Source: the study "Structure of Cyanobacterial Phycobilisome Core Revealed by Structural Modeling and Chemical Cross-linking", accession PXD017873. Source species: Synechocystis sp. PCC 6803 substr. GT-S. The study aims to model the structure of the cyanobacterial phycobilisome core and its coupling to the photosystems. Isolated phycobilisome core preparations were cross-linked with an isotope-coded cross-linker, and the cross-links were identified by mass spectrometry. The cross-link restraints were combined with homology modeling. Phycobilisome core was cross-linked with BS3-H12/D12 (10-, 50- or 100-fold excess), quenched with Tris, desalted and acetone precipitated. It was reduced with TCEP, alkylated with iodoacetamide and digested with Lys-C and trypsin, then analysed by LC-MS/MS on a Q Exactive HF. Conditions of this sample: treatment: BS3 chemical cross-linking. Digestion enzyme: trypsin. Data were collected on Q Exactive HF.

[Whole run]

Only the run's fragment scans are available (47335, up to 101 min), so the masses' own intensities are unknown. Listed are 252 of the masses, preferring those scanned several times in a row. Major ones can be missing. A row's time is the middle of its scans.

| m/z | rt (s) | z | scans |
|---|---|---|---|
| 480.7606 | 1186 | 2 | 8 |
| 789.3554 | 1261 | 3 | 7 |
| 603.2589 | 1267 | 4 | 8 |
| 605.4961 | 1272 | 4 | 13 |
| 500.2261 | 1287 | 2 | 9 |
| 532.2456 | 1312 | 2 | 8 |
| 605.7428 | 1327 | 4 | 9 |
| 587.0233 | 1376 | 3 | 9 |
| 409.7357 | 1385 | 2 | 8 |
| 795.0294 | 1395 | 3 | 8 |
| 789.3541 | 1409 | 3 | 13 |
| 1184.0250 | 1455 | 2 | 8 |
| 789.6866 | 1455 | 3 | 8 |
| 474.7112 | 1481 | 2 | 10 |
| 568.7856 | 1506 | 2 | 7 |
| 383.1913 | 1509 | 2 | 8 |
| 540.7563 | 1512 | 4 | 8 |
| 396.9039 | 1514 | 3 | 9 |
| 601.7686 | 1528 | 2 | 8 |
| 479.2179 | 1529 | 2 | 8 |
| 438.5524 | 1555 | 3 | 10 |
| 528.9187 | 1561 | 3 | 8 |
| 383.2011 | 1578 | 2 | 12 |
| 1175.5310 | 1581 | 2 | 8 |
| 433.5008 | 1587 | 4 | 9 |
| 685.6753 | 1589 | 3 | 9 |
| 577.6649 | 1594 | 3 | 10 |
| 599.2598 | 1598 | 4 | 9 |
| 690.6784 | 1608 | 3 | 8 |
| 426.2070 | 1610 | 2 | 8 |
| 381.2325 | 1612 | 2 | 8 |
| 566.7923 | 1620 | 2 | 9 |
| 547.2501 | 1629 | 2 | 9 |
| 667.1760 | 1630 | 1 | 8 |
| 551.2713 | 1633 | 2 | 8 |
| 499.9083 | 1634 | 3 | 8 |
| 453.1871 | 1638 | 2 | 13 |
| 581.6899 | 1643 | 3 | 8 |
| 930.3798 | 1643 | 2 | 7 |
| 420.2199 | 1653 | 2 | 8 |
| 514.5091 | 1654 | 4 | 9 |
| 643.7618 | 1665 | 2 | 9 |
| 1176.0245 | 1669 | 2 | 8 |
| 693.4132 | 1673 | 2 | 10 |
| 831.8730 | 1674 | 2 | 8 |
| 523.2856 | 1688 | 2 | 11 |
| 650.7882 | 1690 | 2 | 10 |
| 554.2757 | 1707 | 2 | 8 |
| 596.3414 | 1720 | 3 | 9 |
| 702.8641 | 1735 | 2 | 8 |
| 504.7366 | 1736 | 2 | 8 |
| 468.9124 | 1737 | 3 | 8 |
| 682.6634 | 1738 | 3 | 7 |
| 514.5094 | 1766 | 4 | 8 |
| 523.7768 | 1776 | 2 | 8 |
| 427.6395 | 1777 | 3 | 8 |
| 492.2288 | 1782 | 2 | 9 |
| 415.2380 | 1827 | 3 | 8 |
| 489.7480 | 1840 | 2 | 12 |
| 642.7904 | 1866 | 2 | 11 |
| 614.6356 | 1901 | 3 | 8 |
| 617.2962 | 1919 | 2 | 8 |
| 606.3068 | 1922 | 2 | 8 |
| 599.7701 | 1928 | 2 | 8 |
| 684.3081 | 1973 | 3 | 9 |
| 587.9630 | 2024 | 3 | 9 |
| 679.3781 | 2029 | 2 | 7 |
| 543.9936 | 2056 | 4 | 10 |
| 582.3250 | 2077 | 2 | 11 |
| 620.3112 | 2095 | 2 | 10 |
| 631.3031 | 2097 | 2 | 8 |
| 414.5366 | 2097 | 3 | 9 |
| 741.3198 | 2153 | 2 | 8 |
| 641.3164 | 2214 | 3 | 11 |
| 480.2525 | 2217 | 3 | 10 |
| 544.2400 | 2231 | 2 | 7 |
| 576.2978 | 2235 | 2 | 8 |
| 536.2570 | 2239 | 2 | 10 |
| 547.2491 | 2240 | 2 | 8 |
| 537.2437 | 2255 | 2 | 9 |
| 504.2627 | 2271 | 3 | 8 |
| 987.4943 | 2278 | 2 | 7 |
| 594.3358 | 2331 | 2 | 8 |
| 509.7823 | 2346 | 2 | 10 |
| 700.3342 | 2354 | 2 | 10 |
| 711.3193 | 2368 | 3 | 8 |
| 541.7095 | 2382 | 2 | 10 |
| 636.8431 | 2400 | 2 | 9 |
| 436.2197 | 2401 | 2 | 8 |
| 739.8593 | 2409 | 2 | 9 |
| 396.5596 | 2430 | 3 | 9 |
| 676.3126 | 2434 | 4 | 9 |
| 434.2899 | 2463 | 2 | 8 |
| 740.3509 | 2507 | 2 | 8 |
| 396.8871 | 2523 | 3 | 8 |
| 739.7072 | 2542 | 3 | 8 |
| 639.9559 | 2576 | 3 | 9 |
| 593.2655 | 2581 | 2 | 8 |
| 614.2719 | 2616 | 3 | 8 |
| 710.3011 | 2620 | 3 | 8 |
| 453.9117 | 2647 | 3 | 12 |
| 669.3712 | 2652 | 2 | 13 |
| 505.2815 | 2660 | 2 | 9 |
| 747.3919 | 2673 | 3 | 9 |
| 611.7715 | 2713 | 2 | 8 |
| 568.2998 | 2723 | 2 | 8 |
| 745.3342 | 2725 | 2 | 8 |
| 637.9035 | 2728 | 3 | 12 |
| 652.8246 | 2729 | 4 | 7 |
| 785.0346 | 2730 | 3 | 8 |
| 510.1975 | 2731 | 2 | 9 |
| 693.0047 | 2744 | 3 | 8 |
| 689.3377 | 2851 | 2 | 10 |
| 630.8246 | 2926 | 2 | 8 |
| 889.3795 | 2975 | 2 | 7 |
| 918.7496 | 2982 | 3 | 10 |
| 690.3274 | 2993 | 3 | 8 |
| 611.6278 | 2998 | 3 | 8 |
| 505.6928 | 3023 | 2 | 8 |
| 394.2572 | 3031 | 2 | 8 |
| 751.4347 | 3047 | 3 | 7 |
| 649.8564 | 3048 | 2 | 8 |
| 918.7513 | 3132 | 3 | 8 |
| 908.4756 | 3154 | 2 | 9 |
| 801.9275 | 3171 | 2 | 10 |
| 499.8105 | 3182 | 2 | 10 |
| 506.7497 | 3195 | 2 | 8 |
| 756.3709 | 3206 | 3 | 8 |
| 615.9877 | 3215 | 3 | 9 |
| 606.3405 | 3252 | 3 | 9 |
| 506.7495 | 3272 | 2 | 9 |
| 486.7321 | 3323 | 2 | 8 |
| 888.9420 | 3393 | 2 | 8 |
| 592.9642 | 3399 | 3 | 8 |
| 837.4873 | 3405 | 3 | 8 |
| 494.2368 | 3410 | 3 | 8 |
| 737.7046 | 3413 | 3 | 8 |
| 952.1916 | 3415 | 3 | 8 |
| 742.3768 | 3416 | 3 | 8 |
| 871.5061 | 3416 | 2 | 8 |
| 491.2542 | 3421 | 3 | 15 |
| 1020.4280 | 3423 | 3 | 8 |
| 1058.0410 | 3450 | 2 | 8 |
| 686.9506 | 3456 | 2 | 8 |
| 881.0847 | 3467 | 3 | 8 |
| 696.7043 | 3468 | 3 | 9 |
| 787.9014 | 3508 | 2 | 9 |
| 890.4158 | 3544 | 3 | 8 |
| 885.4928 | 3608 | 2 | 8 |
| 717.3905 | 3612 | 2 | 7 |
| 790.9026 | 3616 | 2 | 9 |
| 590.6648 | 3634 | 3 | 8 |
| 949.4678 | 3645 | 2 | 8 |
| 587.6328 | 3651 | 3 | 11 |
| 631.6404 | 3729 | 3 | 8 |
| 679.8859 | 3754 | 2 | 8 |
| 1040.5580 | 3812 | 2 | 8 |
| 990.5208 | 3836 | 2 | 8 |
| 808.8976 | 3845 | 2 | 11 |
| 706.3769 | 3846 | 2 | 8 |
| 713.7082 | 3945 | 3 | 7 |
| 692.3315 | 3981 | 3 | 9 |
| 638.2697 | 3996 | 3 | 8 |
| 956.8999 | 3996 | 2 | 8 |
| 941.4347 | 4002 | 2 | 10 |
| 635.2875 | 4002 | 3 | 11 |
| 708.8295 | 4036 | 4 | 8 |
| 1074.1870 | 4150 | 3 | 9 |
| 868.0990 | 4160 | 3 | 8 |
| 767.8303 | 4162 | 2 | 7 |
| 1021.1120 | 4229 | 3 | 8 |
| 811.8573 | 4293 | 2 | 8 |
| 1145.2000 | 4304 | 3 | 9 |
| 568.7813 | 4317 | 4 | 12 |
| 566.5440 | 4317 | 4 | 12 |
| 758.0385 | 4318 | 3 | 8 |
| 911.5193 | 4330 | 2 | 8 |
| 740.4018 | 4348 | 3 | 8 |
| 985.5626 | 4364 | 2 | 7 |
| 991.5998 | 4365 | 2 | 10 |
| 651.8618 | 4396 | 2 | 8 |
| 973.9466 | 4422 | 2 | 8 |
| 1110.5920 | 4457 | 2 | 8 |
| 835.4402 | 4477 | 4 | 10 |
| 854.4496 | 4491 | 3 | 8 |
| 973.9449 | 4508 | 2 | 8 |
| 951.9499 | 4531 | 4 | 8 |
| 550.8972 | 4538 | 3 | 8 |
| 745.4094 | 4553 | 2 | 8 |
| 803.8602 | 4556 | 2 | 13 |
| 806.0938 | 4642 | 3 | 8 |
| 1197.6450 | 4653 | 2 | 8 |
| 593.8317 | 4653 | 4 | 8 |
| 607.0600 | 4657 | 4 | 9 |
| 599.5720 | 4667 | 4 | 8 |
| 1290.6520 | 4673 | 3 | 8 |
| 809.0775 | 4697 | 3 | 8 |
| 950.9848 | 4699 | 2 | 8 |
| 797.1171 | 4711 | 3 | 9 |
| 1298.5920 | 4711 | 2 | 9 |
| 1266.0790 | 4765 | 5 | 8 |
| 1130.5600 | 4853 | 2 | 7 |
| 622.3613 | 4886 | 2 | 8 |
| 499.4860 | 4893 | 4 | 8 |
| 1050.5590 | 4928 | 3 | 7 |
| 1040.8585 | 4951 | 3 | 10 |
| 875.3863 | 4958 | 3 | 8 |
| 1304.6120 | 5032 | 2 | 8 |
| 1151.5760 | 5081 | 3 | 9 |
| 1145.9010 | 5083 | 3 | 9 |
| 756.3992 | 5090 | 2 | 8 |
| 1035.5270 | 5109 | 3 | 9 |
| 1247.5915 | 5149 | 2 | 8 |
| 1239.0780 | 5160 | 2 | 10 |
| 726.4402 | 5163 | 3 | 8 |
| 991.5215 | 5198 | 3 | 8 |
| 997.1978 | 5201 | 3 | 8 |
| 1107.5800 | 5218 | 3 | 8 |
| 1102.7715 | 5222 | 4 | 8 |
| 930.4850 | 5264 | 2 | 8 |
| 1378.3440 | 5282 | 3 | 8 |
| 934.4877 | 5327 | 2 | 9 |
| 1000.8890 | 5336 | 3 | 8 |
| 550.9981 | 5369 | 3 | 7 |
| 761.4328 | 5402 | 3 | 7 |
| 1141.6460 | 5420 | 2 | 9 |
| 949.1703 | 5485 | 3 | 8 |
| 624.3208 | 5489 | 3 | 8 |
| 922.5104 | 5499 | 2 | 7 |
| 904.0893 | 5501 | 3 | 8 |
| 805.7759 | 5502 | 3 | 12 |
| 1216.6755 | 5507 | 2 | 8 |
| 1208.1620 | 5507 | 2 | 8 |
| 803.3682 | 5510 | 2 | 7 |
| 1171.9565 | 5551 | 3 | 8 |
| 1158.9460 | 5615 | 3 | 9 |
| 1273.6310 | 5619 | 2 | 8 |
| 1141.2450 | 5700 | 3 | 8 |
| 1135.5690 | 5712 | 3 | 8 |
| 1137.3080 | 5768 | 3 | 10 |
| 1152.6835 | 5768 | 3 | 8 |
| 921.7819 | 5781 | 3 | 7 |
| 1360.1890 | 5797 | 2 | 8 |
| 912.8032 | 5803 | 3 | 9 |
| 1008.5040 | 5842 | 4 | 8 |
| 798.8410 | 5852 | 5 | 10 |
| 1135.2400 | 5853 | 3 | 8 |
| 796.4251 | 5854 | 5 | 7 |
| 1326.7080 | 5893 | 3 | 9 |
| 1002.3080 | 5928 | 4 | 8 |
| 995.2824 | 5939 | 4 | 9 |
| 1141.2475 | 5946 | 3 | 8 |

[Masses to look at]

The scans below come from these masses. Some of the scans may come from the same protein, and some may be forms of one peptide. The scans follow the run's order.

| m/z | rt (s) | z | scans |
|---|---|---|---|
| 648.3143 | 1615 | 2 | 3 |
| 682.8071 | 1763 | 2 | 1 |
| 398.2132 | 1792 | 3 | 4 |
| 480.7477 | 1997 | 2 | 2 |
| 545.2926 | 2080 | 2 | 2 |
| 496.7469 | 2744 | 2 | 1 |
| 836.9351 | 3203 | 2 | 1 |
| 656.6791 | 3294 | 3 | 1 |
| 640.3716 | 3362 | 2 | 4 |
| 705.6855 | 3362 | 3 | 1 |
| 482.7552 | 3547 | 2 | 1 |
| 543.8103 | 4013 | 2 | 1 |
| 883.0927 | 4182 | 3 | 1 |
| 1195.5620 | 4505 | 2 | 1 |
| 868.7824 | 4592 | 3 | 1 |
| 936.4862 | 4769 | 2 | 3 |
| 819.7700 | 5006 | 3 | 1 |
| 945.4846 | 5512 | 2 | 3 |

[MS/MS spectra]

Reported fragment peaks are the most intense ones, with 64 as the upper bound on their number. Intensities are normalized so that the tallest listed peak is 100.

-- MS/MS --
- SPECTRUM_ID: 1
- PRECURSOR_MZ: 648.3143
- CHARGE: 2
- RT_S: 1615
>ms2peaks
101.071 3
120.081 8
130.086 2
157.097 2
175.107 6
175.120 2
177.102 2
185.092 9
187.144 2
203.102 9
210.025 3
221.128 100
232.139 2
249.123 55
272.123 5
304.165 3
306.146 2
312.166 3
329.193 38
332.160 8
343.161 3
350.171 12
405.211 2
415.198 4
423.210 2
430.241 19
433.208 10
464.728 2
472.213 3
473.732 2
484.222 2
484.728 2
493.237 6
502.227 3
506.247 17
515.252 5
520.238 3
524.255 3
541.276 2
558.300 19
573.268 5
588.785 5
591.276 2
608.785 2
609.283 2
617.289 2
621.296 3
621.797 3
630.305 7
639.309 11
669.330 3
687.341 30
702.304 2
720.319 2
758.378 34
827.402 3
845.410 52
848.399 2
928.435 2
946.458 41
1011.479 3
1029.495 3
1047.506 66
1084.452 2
Best hit: TFTTSAEQTPGR [99%]
Peak identities: 221.128 a2; 1047.506 y10; 249.123 b2; 845.410 y8; 946.458 y9; 329.193 y3; 758.378 y7; 687.341 y6; 558.300 y5; 430.241 y4; 350.171 b3; 639.309 p-H2O 2+; 433.208 b4-H2O; 185.092 int. TT-H2O; 203.102 int. TT; 332.160 b3-H2O; 120.081 immonium F; 175.107 int. TT-CO; 588.785 y11-H2O 2+; 515.252 y10-H2O 2+; 1029.495 y10-H2O; 827.402 y8-H2O; 101.071 immonium Q; 524.255 y10 2+; 520.238 b5-H2O; 312.166 y3-NH3; 669.330 y6-H2O; 423.210 y8 2+; 609.283 b6; 591.276 b6-H2O; 473.732 y9 2+; 232.139 y2; 720.319 b7-H2O; 541.276 y5-NH3; 175.120 y1; 464.728 y9-H2O 2+

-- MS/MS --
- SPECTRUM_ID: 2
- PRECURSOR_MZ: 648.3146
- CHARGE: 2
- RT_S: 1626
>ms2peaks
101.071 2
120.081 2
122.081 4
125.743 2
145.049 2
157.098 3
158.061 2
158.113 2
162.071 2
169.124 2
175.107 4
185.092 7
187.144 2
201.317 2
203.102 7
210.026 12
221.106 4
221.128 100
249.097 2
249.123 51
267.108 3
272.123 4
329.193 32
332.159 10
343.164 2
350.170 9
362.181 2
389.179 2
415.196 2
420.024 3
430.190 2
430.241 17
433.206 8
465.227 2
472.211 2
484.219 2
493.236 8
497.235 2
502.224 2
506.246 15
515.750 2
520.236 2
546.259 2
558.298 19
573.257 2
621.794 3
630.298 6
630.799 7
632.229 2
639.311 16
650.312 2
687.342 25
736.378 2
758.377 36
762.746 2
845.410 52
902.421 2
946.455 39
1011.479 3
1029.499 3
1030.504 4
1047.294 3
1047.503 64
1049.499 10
Same precursor as scan 1 and at about the same time. Recurring here: that scan's y3, y4, y5, y6, y7, y8, y9 and y10.
Best hit: TFTTSAEQTPGR [99%]
Peak identities: 221.128 a2; 1047.503 y10; 845.410 y8; 249.123 b2; 946.455 y9; 758.377 y7; 329.193 y3; 687.342 y6; 558.298 y5; 430.241 y4; 639.311 p-H2O 2+; 332.159 b3-H2O; 350.170 b3; 433.206 b4-H2O; 203.102 int. TT; 185.092 int. TT-H2O; 175.107 int. TT-CO; 1030.504 y10-H2O isotope; 1029.499 y10-H2O; 520.236 b5-H2O; 120.081 immonium F; 430.190 int. AEQT; 101.071 immonium Q

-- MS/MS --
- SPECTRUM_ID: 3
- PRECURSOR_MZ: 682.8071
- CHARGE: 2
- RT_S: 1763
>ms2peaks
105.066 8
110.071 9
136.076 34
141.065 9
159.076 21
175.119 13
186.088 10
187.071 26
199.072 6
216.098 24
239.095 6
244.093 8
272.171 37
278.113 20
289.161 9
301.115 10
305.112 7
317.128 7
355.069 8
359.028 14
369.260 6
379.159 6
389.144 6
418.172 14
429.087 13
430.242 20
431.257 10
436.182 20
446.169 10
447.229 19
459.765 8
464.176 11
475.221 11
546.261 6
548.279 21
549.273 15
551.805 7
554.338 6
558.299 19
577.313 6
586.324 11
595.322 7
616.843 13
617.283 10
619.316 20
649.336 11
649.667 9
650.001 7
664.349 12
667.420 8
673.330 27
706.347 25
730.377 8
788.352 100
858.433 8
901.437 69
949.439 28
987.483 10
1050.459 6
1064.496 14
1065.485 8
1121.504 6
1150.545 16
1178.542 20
Best hit: GEGGYIDDQGTPR [99%]
Peak identities: 788.352 y7; 901.437 y8; 272.171 y2; 136.076 immonium Y; 673.330 y6; 187.071 b2; 216.098 a3; 159.076 a2; 436.182 a5; 1178.542 y11; 278.113 int. GGY; 430.242 y4; 558.299 y5; 1064.496 y9; 175.119 y1; 464.176 b5; 186.088 int. QG; 446.169 b5-H2O; 301.115 b4; 244.093 b3

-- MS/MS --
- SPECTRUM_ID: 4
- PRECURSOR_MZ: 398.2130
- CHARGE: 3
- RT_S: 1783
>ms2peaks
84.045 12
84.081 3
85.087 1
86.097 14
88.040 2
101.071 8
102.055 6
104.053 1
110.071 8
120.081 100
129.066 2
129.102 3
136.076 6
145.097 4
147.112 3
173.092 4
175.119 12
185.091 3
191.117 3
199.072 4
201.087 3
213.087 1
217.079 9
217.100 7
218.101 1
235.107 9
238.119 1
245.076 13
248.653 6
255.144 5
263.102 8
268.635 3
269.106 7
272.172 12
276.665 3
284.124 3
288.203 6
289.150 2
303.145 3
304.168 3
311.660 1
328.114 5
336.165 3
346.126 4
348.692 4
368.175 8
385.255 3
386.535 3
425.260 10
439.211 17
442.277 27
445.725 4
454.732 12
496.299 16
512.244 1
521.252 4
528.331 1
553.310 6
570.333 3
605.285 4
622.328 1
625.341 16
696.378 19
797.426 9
Best hit: MHVAPSQGLPR [99%]
Peak identities: 442.277 y4; 439.211 b4; 86.097 immonium L/I; 175.119 y1; 84.045 immonium Q-NH3; 272.172 y2; 101.071 immonium Q; 368.175 b3; 110.071 immonium H; 269.106 b2; 553.310 y5-NH3; 255.144 y2-NH3; 605.285 b6-H2O; 570.333 y5; 268.635 b5 2+; 303.145 b6-H2O 2+; 385.255 y3; 104.053 immonium M
Likely interfering peptide: FDETAEAHIR, charge 3, m/z 396.86; its peaks: 263.102 b2; 288.203 y2; 425.260 y3; 496.299 y4; 625.341 y5; 696.378 y6; 797.426 y7

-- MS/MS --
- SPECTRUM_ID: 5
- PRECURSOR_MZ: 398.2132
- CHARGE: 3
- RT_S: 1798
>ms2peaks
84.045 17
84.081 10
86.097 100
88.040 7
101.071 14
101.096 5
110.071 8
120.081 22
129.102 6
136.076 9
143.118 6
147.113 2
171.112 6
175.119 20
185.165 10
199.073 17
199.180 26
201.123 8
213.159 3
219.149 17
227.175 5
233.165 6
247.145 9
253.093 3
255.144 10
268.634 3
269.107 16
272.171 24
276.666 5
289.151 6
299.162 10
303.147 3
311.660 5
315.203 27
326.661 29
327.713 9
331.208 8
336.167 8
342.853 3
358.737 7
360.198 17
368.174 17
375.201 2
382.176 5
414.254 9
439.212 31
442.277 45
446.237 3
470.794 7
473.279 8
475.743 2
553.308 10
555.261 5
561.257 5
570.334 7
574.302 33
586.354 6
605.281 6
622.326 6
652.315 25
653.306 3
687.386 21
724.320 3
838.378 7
The same precursor as scan 4 and at about the same time. The peaks in common include that scan's b2, b3, b4, b5 2+, y1, y2, y4 and y5.
Best hit: MHVAPSQGLPR [99%]
Peak identities: 86.097 immonium L/I; 442.277 y4; 439.212 b4; 272.171 y2; 175.119 y1; 84.045 immonium Q-NH3; 368.174 b3; 269.107 b2; 101.071 immonium Q; 553.308 y5-NH3; 255.144 y2-NH3; 110.071 immonium H; 570.334 y5; 605.281 b6-H2O; 303.147 b6-H2O 2+; 268.634 b5 2+

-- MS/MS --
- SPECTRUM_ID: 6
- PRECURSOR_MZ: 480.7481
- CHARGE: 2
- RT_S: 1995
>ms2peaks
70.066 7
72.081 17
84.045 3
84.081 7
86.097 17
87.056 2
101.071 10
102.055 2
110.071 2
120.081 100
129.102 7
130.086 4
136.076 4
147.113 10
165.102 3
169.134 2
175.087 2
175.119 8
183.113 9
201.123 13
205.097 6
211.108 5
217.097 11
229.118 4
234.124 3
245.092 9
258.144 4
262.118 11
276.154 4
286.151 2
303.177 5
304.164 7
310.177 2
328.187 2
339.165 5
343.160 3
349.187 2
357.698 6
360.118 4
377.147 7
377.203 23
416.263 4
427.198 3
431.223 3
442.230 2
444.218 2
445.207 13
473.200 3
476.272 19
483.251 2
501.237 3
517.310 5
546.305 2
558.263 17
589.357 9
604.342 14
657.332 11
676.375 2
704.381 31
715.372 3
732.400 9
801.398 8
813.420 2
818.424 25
Best hit: FGVVGGPGDR [99%]
Peak identities: 120.081 immonium F; 72.081 immonium V; 558.263 y6; 657.332 y7; 175.119 y1; 70.066 immonium P; 304.164 b3; 205.097 b2; 501.237 y5; 427.198 y4-NH3; 813.420 y9; 286.151 b3-H2O; 444.218 y4

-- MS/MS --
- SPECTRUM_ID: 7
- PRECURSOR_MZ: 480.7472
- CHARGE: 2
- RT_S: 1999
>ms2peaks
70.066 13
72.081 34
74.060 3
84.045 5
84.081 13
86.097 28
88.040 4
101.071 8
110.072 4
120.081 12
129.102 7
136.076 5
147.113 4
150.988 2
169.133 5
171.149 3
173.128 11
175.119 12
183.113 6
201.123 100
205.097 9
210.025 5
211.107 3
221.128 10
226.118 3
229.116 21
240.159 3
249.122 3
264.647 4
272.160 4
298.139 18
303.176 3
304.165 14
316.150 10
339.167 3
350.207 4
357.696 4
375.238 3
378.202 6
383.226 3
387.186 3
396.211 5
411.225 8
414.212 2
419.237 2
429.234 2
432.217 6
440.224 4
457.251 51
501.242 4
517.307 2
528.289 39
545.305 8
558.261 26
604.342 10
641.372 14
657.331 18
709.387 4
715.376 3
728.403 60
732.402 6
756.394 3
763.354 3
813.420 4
The same precursor as scan 6 and at about the same time. Recurring here: scan 6's b2, b3, y1, y5, y6, y7 and y9.
Best hit: FGVVGGPGDR [99%]
Peak identities: 72.081 immonium V; 558.261 y6; 657.331 y7; 304.165 b3; 70.066 immonium P; 175.119 y1; 120.081 immonium F; 205.097 b2; 813.420 y9; 88.040 immonium D; 501.242 y5; 756.394 y8

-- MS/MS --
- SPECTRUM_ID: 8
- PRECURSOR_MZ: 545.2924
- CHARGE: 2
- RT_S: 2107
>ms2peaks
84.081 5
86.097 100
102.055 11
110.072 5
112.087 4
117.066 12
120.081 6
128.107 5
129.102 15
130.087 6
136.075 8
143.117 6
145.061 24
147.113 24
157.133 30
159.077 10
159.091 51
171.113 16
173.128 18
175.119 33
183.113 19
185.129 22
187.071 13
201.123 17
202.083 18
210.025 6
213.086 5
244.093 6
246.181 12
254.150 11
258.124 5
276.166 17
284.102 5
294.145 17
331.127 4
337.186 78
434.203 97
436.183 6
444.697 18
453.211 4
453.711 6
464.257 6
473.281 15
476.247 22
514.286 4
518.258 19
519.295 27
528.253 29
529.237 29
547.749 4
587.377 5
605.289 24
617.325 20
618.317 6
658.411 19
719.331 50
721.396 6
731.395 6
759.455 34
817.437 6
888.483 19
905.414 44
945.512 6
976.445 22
Best hit: SGGETADLIVK [99%]
Peak identities: 86.097 immonium L/I; 759.455 y7; 145.061 b2; 147.113 y1; 658.411 y6; 202.083 b3; 129.102 y1-H2O; 246.181 y2; 117.066 a2; 102.055 immonium E; 464.257 y9-H2O 2+; 244.093 int. GGE; 945.512 y9; 130.087 y1-NH3; 84.081 immonium K-NH3; 587.377 y5; 331.127 b4

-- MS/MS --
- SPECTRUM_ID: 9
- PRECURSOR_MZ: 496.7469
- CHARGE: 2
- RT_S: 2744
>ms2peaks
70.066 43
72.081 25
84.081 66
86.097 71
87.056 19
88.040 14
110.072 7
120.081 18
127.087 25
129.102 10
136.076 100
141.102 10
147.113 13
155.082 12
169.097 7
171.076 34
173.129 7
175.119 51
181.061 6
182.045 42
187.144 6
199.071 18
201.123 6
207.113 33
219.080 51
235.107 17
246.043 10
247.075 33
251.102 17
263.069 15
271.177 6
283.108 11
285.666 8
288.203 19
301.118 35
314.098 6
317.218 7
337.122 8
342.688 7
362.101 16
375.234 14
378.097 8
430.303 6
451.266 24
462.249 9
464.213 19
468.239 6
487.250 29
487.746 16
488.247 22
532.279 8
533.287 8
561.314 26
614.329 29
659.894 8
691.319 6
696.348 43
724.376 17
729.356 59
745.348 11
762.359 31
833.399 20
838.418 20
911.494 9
Best hit: GPNYWSIR [90%]
Peak identities: 136.076 immonium Y; 86.097 immonium L/I; 175.119 y1; 70.066 immonium P; 561.314 y4; 127.087 a2; 838.418 y6; 288.203 y2; 87.056 immonium N; 724.376 y5; 487.746 p-H2O 2+; 375.234 y3; 155.082 b2; 271.177 y2-NH3; 468.239 y7 2+
Likely interfering peptide: DM(ox)DYYLR, charge 2, m/z 496.21; its peaks: 263.069 b2; 378.097 b3; 451.266 y3; 614.329 y4; 729.356 y5

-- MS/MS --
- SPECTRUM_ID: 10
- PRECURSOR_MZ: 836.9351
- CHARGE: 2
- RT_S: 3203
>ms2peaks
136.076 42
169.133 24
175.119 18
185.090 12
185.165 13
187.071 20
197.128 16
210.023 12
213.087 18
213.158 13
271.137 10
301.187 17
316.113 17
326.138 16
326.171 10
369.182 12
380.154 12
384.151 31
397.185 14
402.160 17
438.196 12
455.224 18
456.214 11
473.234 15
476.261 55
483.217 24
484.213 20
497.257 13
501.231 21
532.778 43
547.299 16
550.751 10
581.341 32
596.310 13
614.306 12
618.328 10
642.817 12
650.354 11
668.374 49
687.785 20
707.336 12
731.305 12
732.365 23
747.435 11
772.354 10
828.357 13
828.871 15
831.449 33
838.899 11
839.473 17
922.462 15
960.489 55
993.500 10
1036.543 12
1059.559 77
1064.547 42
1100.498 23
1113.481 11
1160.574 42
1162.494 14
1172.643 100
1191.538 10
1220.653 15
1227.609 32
Best hit: ETNGVIVEVNAAPGFR [99%]
Peak identities: 1172.643 y11; 1059.559 y10; 960.489 y9; 476.261 y4; 831.449 y8; 384.151 b4-H2O; 483.217 b5-H2O; 501.231 b5; 175.119 y1; 213.087 b2-H2O; 402.160 b4; 547.299 y5; 473.234 a5; 596.310 b6-H2O; 614.306 b6; 618.328 y6

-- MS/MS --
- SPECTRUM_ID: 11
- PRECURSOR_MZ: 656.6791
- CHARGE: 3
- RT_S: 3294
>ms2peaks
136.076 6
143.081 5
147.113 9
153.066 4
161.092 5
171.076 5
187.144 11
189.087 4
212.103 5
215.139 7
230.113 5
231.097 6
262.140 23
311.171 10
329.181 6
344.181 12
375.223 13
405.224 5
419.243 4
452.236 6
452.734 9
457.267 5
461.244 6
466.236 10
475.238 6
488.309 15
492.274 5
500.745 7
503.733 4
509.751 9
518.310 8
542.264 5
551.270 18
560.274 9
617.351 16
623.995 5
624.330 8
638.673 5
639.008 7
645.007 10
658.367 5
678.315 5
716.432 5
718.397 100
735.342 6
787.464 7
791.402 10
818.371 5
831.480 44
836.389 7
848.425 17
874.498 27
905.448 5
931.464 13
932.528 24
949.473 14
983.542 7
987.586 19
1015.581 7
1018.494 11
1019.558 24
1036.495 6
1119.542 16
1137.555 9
Best hit: IPAHVTGDGTSTITELIDK [99%]
Peak identities: 718.397 y6; 831.480 y7; 932.528 y8; 1019.558 y9; 262.140 y2; 848.425 b9; 1119.542 b12-H2O; 617.351 y5; 488.309 y4; 949.473 b10; 375.223 y3; 931.464 b10-H2O; 344.181 int. ITE; 187.144 int. TI-CO; 1018.494 b11-H2O; 791.402 b8; 466.236 b10-H2O 2+; 560.274 b12-H2O 2+; 147.113 y1; 509.751 b11-H2O 2+; 1137.555 b12; 518.310 b5; 215.139 int. TI; 231.097 int. TE; 1036.495 b11; 475.238 b10 2+; 405.224 int. PAHV; 658.367 b7-H2O; 171.076 int. TS-H2O; 457.267 int. ITEL; 161.092 int. TS-CO; 419.243 b4; 189.087 int. TS

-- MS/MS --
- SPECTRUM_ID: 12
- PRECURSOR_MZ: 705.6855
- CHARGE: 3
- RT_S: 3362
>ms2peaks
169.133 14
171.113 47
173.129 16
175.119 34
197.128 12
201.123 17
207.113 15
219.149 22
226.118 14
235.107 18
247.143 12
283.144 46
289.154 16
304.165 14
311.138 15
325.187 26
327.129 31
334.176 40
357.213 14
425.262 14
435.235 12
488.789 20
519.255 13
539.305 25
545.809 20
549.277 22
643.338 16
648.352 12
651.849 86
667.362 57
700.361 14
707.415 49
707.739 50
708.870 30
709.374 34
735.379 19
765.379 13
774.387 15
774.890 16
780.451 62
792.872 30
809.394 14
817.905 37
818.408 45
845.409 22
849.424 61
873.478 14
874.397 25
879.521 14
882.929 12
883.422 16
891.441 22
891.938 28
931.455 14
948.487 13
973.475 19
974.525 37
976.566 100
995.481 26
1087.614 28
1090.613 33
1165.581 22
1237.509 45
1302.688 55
Best hit: VAYFSMNPDNPVIQNHIR [99%]
Peak identities: 976.566 y8; 651.849 y11 2+; 780.451 y6; 667.362 y5; 1302.688 y11; 171.113 b2; 283.144 int. YF-CO; 818.408 y14 2+ isotope; 334.176 b3; 817.905 y14 2+; 709.374 y12 2+ isotope; 175.119 y1; 1090.613 y9; 327.129 int. NPD; 708.870 y12 2+; 891.938 y15 2+ isotope; 539.305 y4; 891.441 y15 2+; 545.809 y9 2+; 488.789 y8 2+; 235.107 int. AY; 643.338 y11-NH3 2+; 774.890 y13 2+ isotope; 311.138 int. YF; 207.113 int. AY-CO; 774.387 y13 2+; 809.394 y14-NH3 2+; 700.361 y12-NH3 2+; 879.521 y7; 169.133 int. PV-CO; 425.262 y3; 765.379 y13-H2O 2+; 882.929 y15-NH3 2+; 197.128 int. PV

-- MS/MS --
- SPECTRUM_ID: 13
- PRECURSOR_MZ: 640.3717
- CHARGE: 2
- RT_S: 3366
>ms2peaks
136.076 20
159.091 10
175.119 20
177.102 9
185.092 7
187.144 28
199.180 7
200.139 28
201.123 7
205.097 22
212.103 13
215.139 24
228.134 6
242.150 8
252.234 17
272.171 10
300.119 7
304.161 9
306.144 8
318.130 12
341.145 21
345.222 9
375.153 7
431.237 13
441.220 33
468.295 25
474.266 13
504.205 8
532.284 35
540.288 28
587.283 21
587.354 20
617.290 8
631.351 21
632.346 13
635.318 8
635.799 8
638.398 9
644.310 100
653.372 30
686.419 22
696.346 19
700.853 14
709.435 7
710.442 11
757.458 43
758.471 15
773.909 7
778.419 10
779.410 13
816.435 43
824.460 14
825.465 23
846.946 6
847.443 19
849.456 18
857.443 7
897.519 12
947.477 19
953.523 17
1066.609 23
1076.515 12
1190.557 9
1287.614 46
Best hit: TILQDAGIPVPR [90%]
Peak identities: 187.144 a2; 468.295 y4; 215.139 b2; 175.119 y1; 824.460 y8; 272.171 y2; 638.398 y6; 709.435 y7

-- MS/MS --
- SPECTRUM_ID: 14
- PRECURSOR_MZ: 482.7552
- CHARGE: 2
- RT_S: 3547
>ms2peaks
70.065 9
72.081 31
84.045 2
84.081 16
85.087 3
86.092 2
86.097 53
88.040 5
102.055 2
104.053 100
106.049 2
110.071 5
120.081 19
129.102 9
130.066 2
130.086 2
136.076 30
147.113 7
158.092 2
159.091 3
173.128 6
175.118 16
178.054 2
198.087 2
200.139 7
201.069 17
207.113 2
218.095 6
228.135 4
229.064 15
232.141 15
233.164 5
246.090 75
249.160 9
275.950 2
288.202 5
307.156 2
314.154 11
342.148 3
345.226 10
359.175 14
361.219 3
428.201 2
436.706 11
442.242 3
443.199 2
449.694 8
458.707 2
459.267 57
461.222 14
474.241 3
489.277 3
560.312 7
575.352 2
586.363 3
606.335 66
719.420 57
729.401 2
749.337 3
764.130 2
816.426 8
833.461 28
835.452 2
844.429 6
Best hit: MNLFNLGR [99%]
Peak identities: 104.053 immonium M; 246.090 b2; 606.335 y5; 719.420 y6; 459.267 y4; 86.097 immonium L/I; 833.461 y7; 120.081 immonium F; 175.118 y1; 232.141 y2; 229.064 b2-NH3; 359.175 b3; 345.226 y3; 200.139 int. NL-CO; 218.095 a2; 228.135 int. NL; 342.148 b3-NH3; 442.242 y4-NH3; 474.241 p-NH3 2+; 158.092 y1-NH3

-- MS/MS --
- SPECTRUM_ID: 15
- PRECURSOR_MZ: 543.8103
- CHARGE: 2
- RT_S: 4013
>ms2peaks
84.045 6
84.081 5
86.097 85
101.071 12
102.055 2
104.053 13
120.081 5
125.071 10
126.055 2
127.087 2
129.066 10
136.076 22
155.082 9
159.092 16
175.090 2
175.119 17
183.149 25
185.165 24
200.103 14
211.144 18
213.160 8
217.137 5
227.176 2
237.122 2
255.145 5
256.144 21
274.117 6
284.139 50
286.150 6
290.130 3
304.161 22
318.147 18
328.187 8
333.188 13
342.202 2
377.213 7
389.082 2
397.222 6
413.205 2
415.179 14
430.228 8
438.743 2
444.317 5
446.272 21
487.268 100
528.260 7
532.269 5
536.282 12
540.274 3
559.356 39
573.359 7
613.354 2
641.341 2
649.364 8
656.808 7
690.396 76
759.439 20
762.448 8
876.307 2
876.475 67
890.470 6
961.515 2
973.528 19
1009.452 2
Best hit: IPWMLLSAR [99%]
Peak identities: 487.268 y8 2+; 86.097 immonium L/I; 690.396 y6; 876.475 y7; 284.139 int. PW; 559.356 y5; 183.149 a2; 256.144 int. PW-CO; 446.272 y4; 973.528 y8; 211.144 b2; 175.119 y1; 159.092 immonium W; 415.179 int. PWM; 104.053 immonium M; 333.188 y3; 430.228 y7-NH3 2+; 528.260 b4; 397.222 b3; 438.743 y7 2+; 641.341 b5; 227.176 int. LL; 613.354 a5

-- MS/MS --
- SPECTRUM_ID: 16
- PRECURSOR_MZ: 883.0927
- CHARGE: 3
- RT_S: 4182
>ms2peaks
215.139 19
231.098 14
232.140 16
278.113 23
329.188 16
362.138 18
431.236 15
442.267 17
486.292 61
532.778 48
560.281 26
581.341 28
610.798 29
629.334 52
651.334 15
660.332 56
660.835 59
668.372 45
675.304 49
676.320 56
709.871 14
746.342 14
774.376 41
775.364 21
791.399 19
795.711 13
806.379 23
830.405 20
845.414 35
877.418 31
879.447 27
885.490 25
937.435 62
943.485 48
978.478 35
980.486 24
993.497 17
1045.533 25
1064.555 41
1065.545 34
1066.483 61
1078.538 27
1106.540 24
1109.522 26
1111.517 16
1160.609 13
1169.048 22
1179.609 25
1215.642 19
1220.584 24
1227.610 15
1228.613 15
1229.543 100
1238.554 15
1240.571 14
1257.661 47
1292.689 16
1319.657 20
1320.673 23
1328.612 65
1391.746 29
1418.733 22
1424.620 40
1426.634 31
Best hit: TRETSTPGIYNVVYEYVDEQAGR [99%]
Peak identities: 1229.543 y10; 1328.612 y11; 937.435 y8; 1066.483 y9; 660.835 b12 2+ isotope; 676.320 b6; 660.332 b12 2+; 675.304 y6; 943.485 b9; 774.376 y7; 978.478 b17-NH3 2+; 877.418 p-NH3 3+; 610.798 b11 2+; 560.281 y5; 1106.540 b10; 1220.584 b11; 278.113 int. YN; 1418.733 b13; 1319.657 b12; 830.405 b8; 791.399 b14 2+; 232.140 y2; 431.236 y4; 651.334 b12-H2O 2+; 709.871 b13 2+; 231.098 int. ET

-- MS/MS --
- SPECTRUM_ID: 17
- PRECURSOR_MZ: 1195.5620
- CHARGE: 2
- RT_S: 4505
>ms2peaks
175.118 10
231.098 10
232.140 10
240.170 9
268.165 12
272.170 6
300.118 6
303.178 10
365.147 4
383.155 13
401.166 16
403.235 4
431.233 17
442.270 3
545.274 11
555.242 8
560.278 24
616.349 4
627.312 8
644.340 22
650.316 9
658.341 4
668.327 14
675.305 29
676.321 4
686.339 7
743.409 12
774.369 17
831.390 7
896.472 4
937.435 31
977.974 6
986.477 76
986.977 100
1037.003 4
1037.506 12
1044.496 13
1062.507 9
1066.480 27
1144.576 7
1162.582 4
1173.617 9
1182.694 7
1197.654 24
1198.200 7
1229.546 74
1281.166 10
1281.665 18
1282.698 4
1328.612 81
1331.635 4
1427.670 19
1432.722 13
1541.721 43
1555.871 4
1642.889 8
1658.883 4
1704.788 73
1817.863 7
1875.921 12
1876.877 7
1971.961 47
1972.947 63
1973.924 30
Against scan 16, this peptide measures about 257.15 Da lighter. The peaks in common include that scan's y4, y5, y6, y7, y8, y9, y10 and y11. Shifted by that mass: scan 16's b9 to 686.339 (b7 here), b12 to 1062.507 (b10 here).
Best hit: ETSTPGIYNVVYEYVDEQAGR [99%]
Peak identities: 986.977 y17 2+ isotope; 1328.612 y11; 986.477 y17 2+; 1229.546 y10; 1704.788 y14; 1971.961 y17; 1541.721 y13; 937.435 y8; 675.305 y6; 1066.480 y9; 560.278 y5; 644.340 int. PGIYNV; 1427.670 y12; 774.369 y7; 431.233 y4; 401.166 b4-H2O; 668.327 b7-H2O; 1044.496 b10-H2O; 268.165 int. PGI; 545.274 int. PGIYN; 303.178 y3; 232.140 y2; 175.118 y1; 231.098 b2; 1062.507 b10; 555.242 b6-H2O; 686.339 b7; 831.390 b8-H2O; 1817.863 y15; 977.974 y17-NH3 2+; 300.118 b3-H2O; 1037.003 y18 2+; 658.341 a7

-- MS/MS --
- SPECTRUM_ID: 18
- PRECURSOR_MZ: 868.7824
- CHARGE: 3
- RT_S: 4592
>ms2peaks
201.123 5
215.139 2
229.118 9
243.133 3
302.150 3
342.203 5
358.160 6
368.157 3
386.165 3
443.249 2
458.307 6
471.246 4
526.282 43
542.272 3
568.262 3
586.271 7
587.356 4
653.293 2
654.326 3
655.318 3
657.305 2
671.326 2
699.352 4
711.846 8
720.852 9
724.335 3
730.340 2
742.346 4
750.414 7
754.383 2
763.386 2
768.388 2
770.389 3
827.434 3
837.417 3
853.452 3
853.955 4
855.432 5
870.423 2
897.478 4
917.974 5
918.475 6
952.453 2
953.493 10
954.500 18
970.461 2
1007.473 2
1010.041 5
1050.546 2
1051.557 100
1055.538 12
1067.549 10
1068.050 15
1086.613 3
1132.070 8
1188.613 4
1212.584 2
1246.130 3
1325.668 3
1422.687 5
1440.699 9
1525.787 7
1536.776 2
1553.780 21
Best hit: LDLEDLAERPSNSIPGFYEGLIR [99%]
Peak identities: 1051.557 y9; 526.282 y9 2+; 1553.780 b14; 954.500 y8; 1068.050 y19 2+ isotope; 1055.538 b9; 953.493 y17 2+; 1067.549 y19 2+; 720.852 b13 2+; 1440.699 b13; 229.118 b2; 711.846 b13-H2O 2+; 1132.070 y20 2+; 586.271 b5; 1525.787 a14; 750.414 y6; 918.475 y16 2+ isotope; 358.160 int. DLE; 458.307 y4; 1010.041 y18 2+; 917.974 y16 2+; 201.123 a2; 342.203 b3; 1422.687 b13-H2O; 1188.613 y21 2+; 897.478 y7; 471.246 b4; 853.955 y15 2+ isotope; 587.356 y5; 699.352 b6; 1246.130 y22 2+; 770.389 b7; 302.150 int. PGF; 853.452 y15 2+; 243.133 int. LE; 386.165 int. PSNS; 568.262 b5-H2O; 443.249 a4; 215.139 int. LE-CO; 768.388 b14-H2O 2+

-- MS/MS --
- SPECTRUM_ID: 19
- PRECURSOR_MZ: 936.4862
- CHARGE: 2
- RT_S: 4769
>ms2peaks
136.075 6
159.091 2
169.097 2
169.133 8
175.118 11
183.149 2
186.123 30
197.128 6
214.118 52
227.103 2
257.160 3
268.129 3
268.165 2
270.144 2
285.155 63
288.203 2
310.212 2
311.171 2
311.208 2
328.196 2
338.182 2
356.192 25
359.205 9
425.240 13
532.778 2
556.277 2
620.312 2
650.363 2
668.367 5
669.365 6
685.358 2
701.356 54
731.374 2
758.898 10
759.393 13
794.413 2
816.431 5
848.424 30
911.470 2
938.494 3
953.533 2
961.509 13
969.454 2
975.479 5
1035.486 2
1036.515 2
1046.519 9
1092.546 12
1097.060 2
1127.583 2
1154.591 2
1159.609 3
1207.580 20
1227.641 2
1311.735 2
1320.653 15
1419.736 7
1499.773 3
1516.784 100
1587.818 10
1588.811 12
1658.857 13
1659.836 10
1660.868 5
Best hit: NVAAPVLDMLFPSGTPSR [99%]
Peak identities: 1516.784 y14; 285.155 b3; 701.356 y7; 214.118 b2; 186.123 a2; 848.424 y8; 356.192 b4; 1207.580 y11; 1320.653 y12; 961.509 y9; 759.393 y14 2+ isotope; 1658.857 y16; 425.240 int. PVLD; 1092.546 y10; 1588.811 y15 isotope; 175.118 y1; 1587.818 y15; 758.898 y14 2+; 359.205 y3; 169.133 int. PV-CO; 1419.736 y13; 669.365 int. PVLDML; 197.128 int. PV; 257.160 a3; 268.129 b3-NH3; 1154.591 b11-NH3; 556.277 int. PVLDM; 794.413 y15 2+; 911.470 b9; 268.165 int. APV; 310.212 int. PVL; 328.196 a4; 169.097 int. AP; 338.182 b4-H2O

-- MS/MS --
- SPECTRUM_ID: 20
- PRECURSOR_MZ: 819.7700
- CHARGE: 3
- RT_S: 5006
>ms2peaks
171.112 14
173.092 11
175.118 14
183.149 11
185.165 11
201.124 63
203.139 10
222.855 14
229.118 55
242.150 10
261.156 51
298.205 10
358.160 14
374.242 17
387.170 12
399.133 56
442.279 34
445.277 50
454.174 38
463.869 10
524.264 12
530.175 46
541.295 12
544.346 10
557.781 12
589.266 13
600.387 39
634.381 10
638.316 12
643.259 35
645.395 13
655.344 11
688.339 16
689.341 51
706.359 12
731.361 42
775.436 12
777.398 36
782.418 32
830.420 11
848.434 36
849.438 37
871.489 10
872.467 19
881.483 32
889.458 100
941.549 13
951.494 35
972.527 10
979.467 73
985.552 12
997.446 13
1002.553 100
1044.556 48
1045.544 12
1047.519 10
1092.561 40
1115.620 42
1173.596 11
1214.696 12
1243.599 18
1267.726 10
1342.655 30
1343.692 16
Best hit: GILQENPGAAYEVILDETVALNK [99%]
Peak identities: 889.458 y8; 1002.553 y9; 261.156 y2; 445.277 y4; 1115.620 y10; 951.494 b10; 1342.655 b13; 1243.599 b12; 374.242 y3; 171.112 b2; 358.160 int. LDE; 589.266 int. PGAAYE; 645.395 y6; 638.316 b6-NH3; 524.264 b5-NH3; 541.295 b5; 1214.696 y11; 655.344 b6; 544.346 y5

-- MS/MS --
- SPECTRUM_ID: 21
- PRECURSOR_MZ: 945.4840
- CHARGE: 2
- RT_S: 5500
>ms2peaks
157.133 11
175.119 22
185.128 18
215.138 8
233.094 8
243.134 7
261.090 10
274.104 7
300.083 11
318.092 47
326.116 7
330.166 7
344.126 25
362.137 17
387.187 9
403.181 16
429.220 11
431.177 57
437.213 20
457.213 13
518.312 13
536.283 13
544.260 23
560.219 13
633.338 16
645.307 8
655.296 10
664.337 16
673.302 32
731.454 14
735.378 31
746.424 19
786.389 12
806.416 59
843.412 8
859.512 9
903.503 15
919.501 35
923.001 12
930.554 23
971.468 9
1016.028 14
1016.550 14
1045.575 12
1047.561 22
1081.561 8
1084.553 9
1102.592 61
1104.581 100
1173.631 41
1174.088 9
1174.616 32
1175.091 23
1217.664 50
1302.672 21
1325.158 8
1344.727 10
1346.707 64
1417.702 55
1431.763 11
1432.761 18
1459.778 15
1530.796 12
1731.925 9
Best hit: DSDLIELGQIAAQVFDR [99%]
Peak identities: 1104.581 y10; 1346.707 y12; 806.416 y7; 431.177 b4; 1217.664 y11; 318.092 b3; 919.501 y8; 673.302 b6; 735.378 y6; 544.260 b5; 1047.561 y9; 175.119 y1; 437.213 y3; 185.128 int. IA; 403.181 a4; 664.337 y5; 1459.778 y13; 536.283 y4; 786.389 b7; 300.083 b3-H2O; 157.133 int. IA-CO; 655.296 b6-H2O; 971.468 b9; 1084.553 b10; 215.138 int. IE-CO; 843.412 b8; 645.307 a6; 243.134 int. IE

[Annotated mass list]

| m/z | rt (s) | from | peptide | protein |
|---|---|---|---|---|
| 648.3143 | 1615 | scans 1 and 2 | TFTTSAEQTPGR | cphA |
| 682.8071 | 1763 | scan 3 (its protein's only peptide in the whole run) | GEGGYIDDQGTPR | menB (rests on one peptide) |
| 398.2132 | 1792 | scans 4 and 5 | MHVAPSQGLPR | cphA |
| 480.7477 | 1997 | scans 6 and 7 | FGVVGGPGDR | cphA |
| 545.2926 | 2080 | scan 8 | SGGETADLIVK | cphA |
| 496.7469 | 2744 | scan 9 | GPNYWSIR | cphA |
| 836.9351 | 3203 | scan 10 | ETNGVIVEVNAAPGFR | cphA |
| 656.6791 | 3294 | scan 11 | IPAHVTGDGTSTITELIDK | cphA |
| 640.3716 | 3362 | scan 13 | TILQDAGIPVPR | cphA |
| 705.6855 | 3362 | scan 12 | VAYFSMNPDNPVIQNHIR | cphA |
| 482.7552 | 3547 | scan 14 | MNLFNLGR | cphA |
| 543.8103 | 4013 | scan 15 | IPWMLLSAR | cphA |
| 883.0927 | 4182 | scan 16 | TRETSTPGIYNVVYEYVDEQAGR | cphA |
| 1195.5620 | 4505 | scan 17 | ETSTPGIYNVVYEYVDEQAGR | cphA |
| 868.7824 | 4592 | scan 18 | LDLEDLAERPSNSIPGFYEGLIR | cphA |
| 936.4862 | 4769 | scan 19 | NVAAPVLDMLFPSGTPSR | cphA |
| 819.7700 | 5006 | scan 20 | GILQENPGAAYEVILDETVALNK | cphA |
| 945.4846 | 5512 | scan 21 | DSDLIELGQIAAQVFDR | cphA |

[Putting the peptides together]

- Scans 1, 2, 4, 5, 6, 7, 8, 9, 10, 11, 12, 13, 14, 15, 16, 17, 18, 19, 20 and 21: 17 peptides of Cyanophycin synthetase (cphA, P73833). These scans cover residues 11-18, 27-49, 101-123, 179-187, 225-236, 324-342, 443-487, 635-652, 720-739, 768-777, 779-795 and 808-841 of its 873 residues.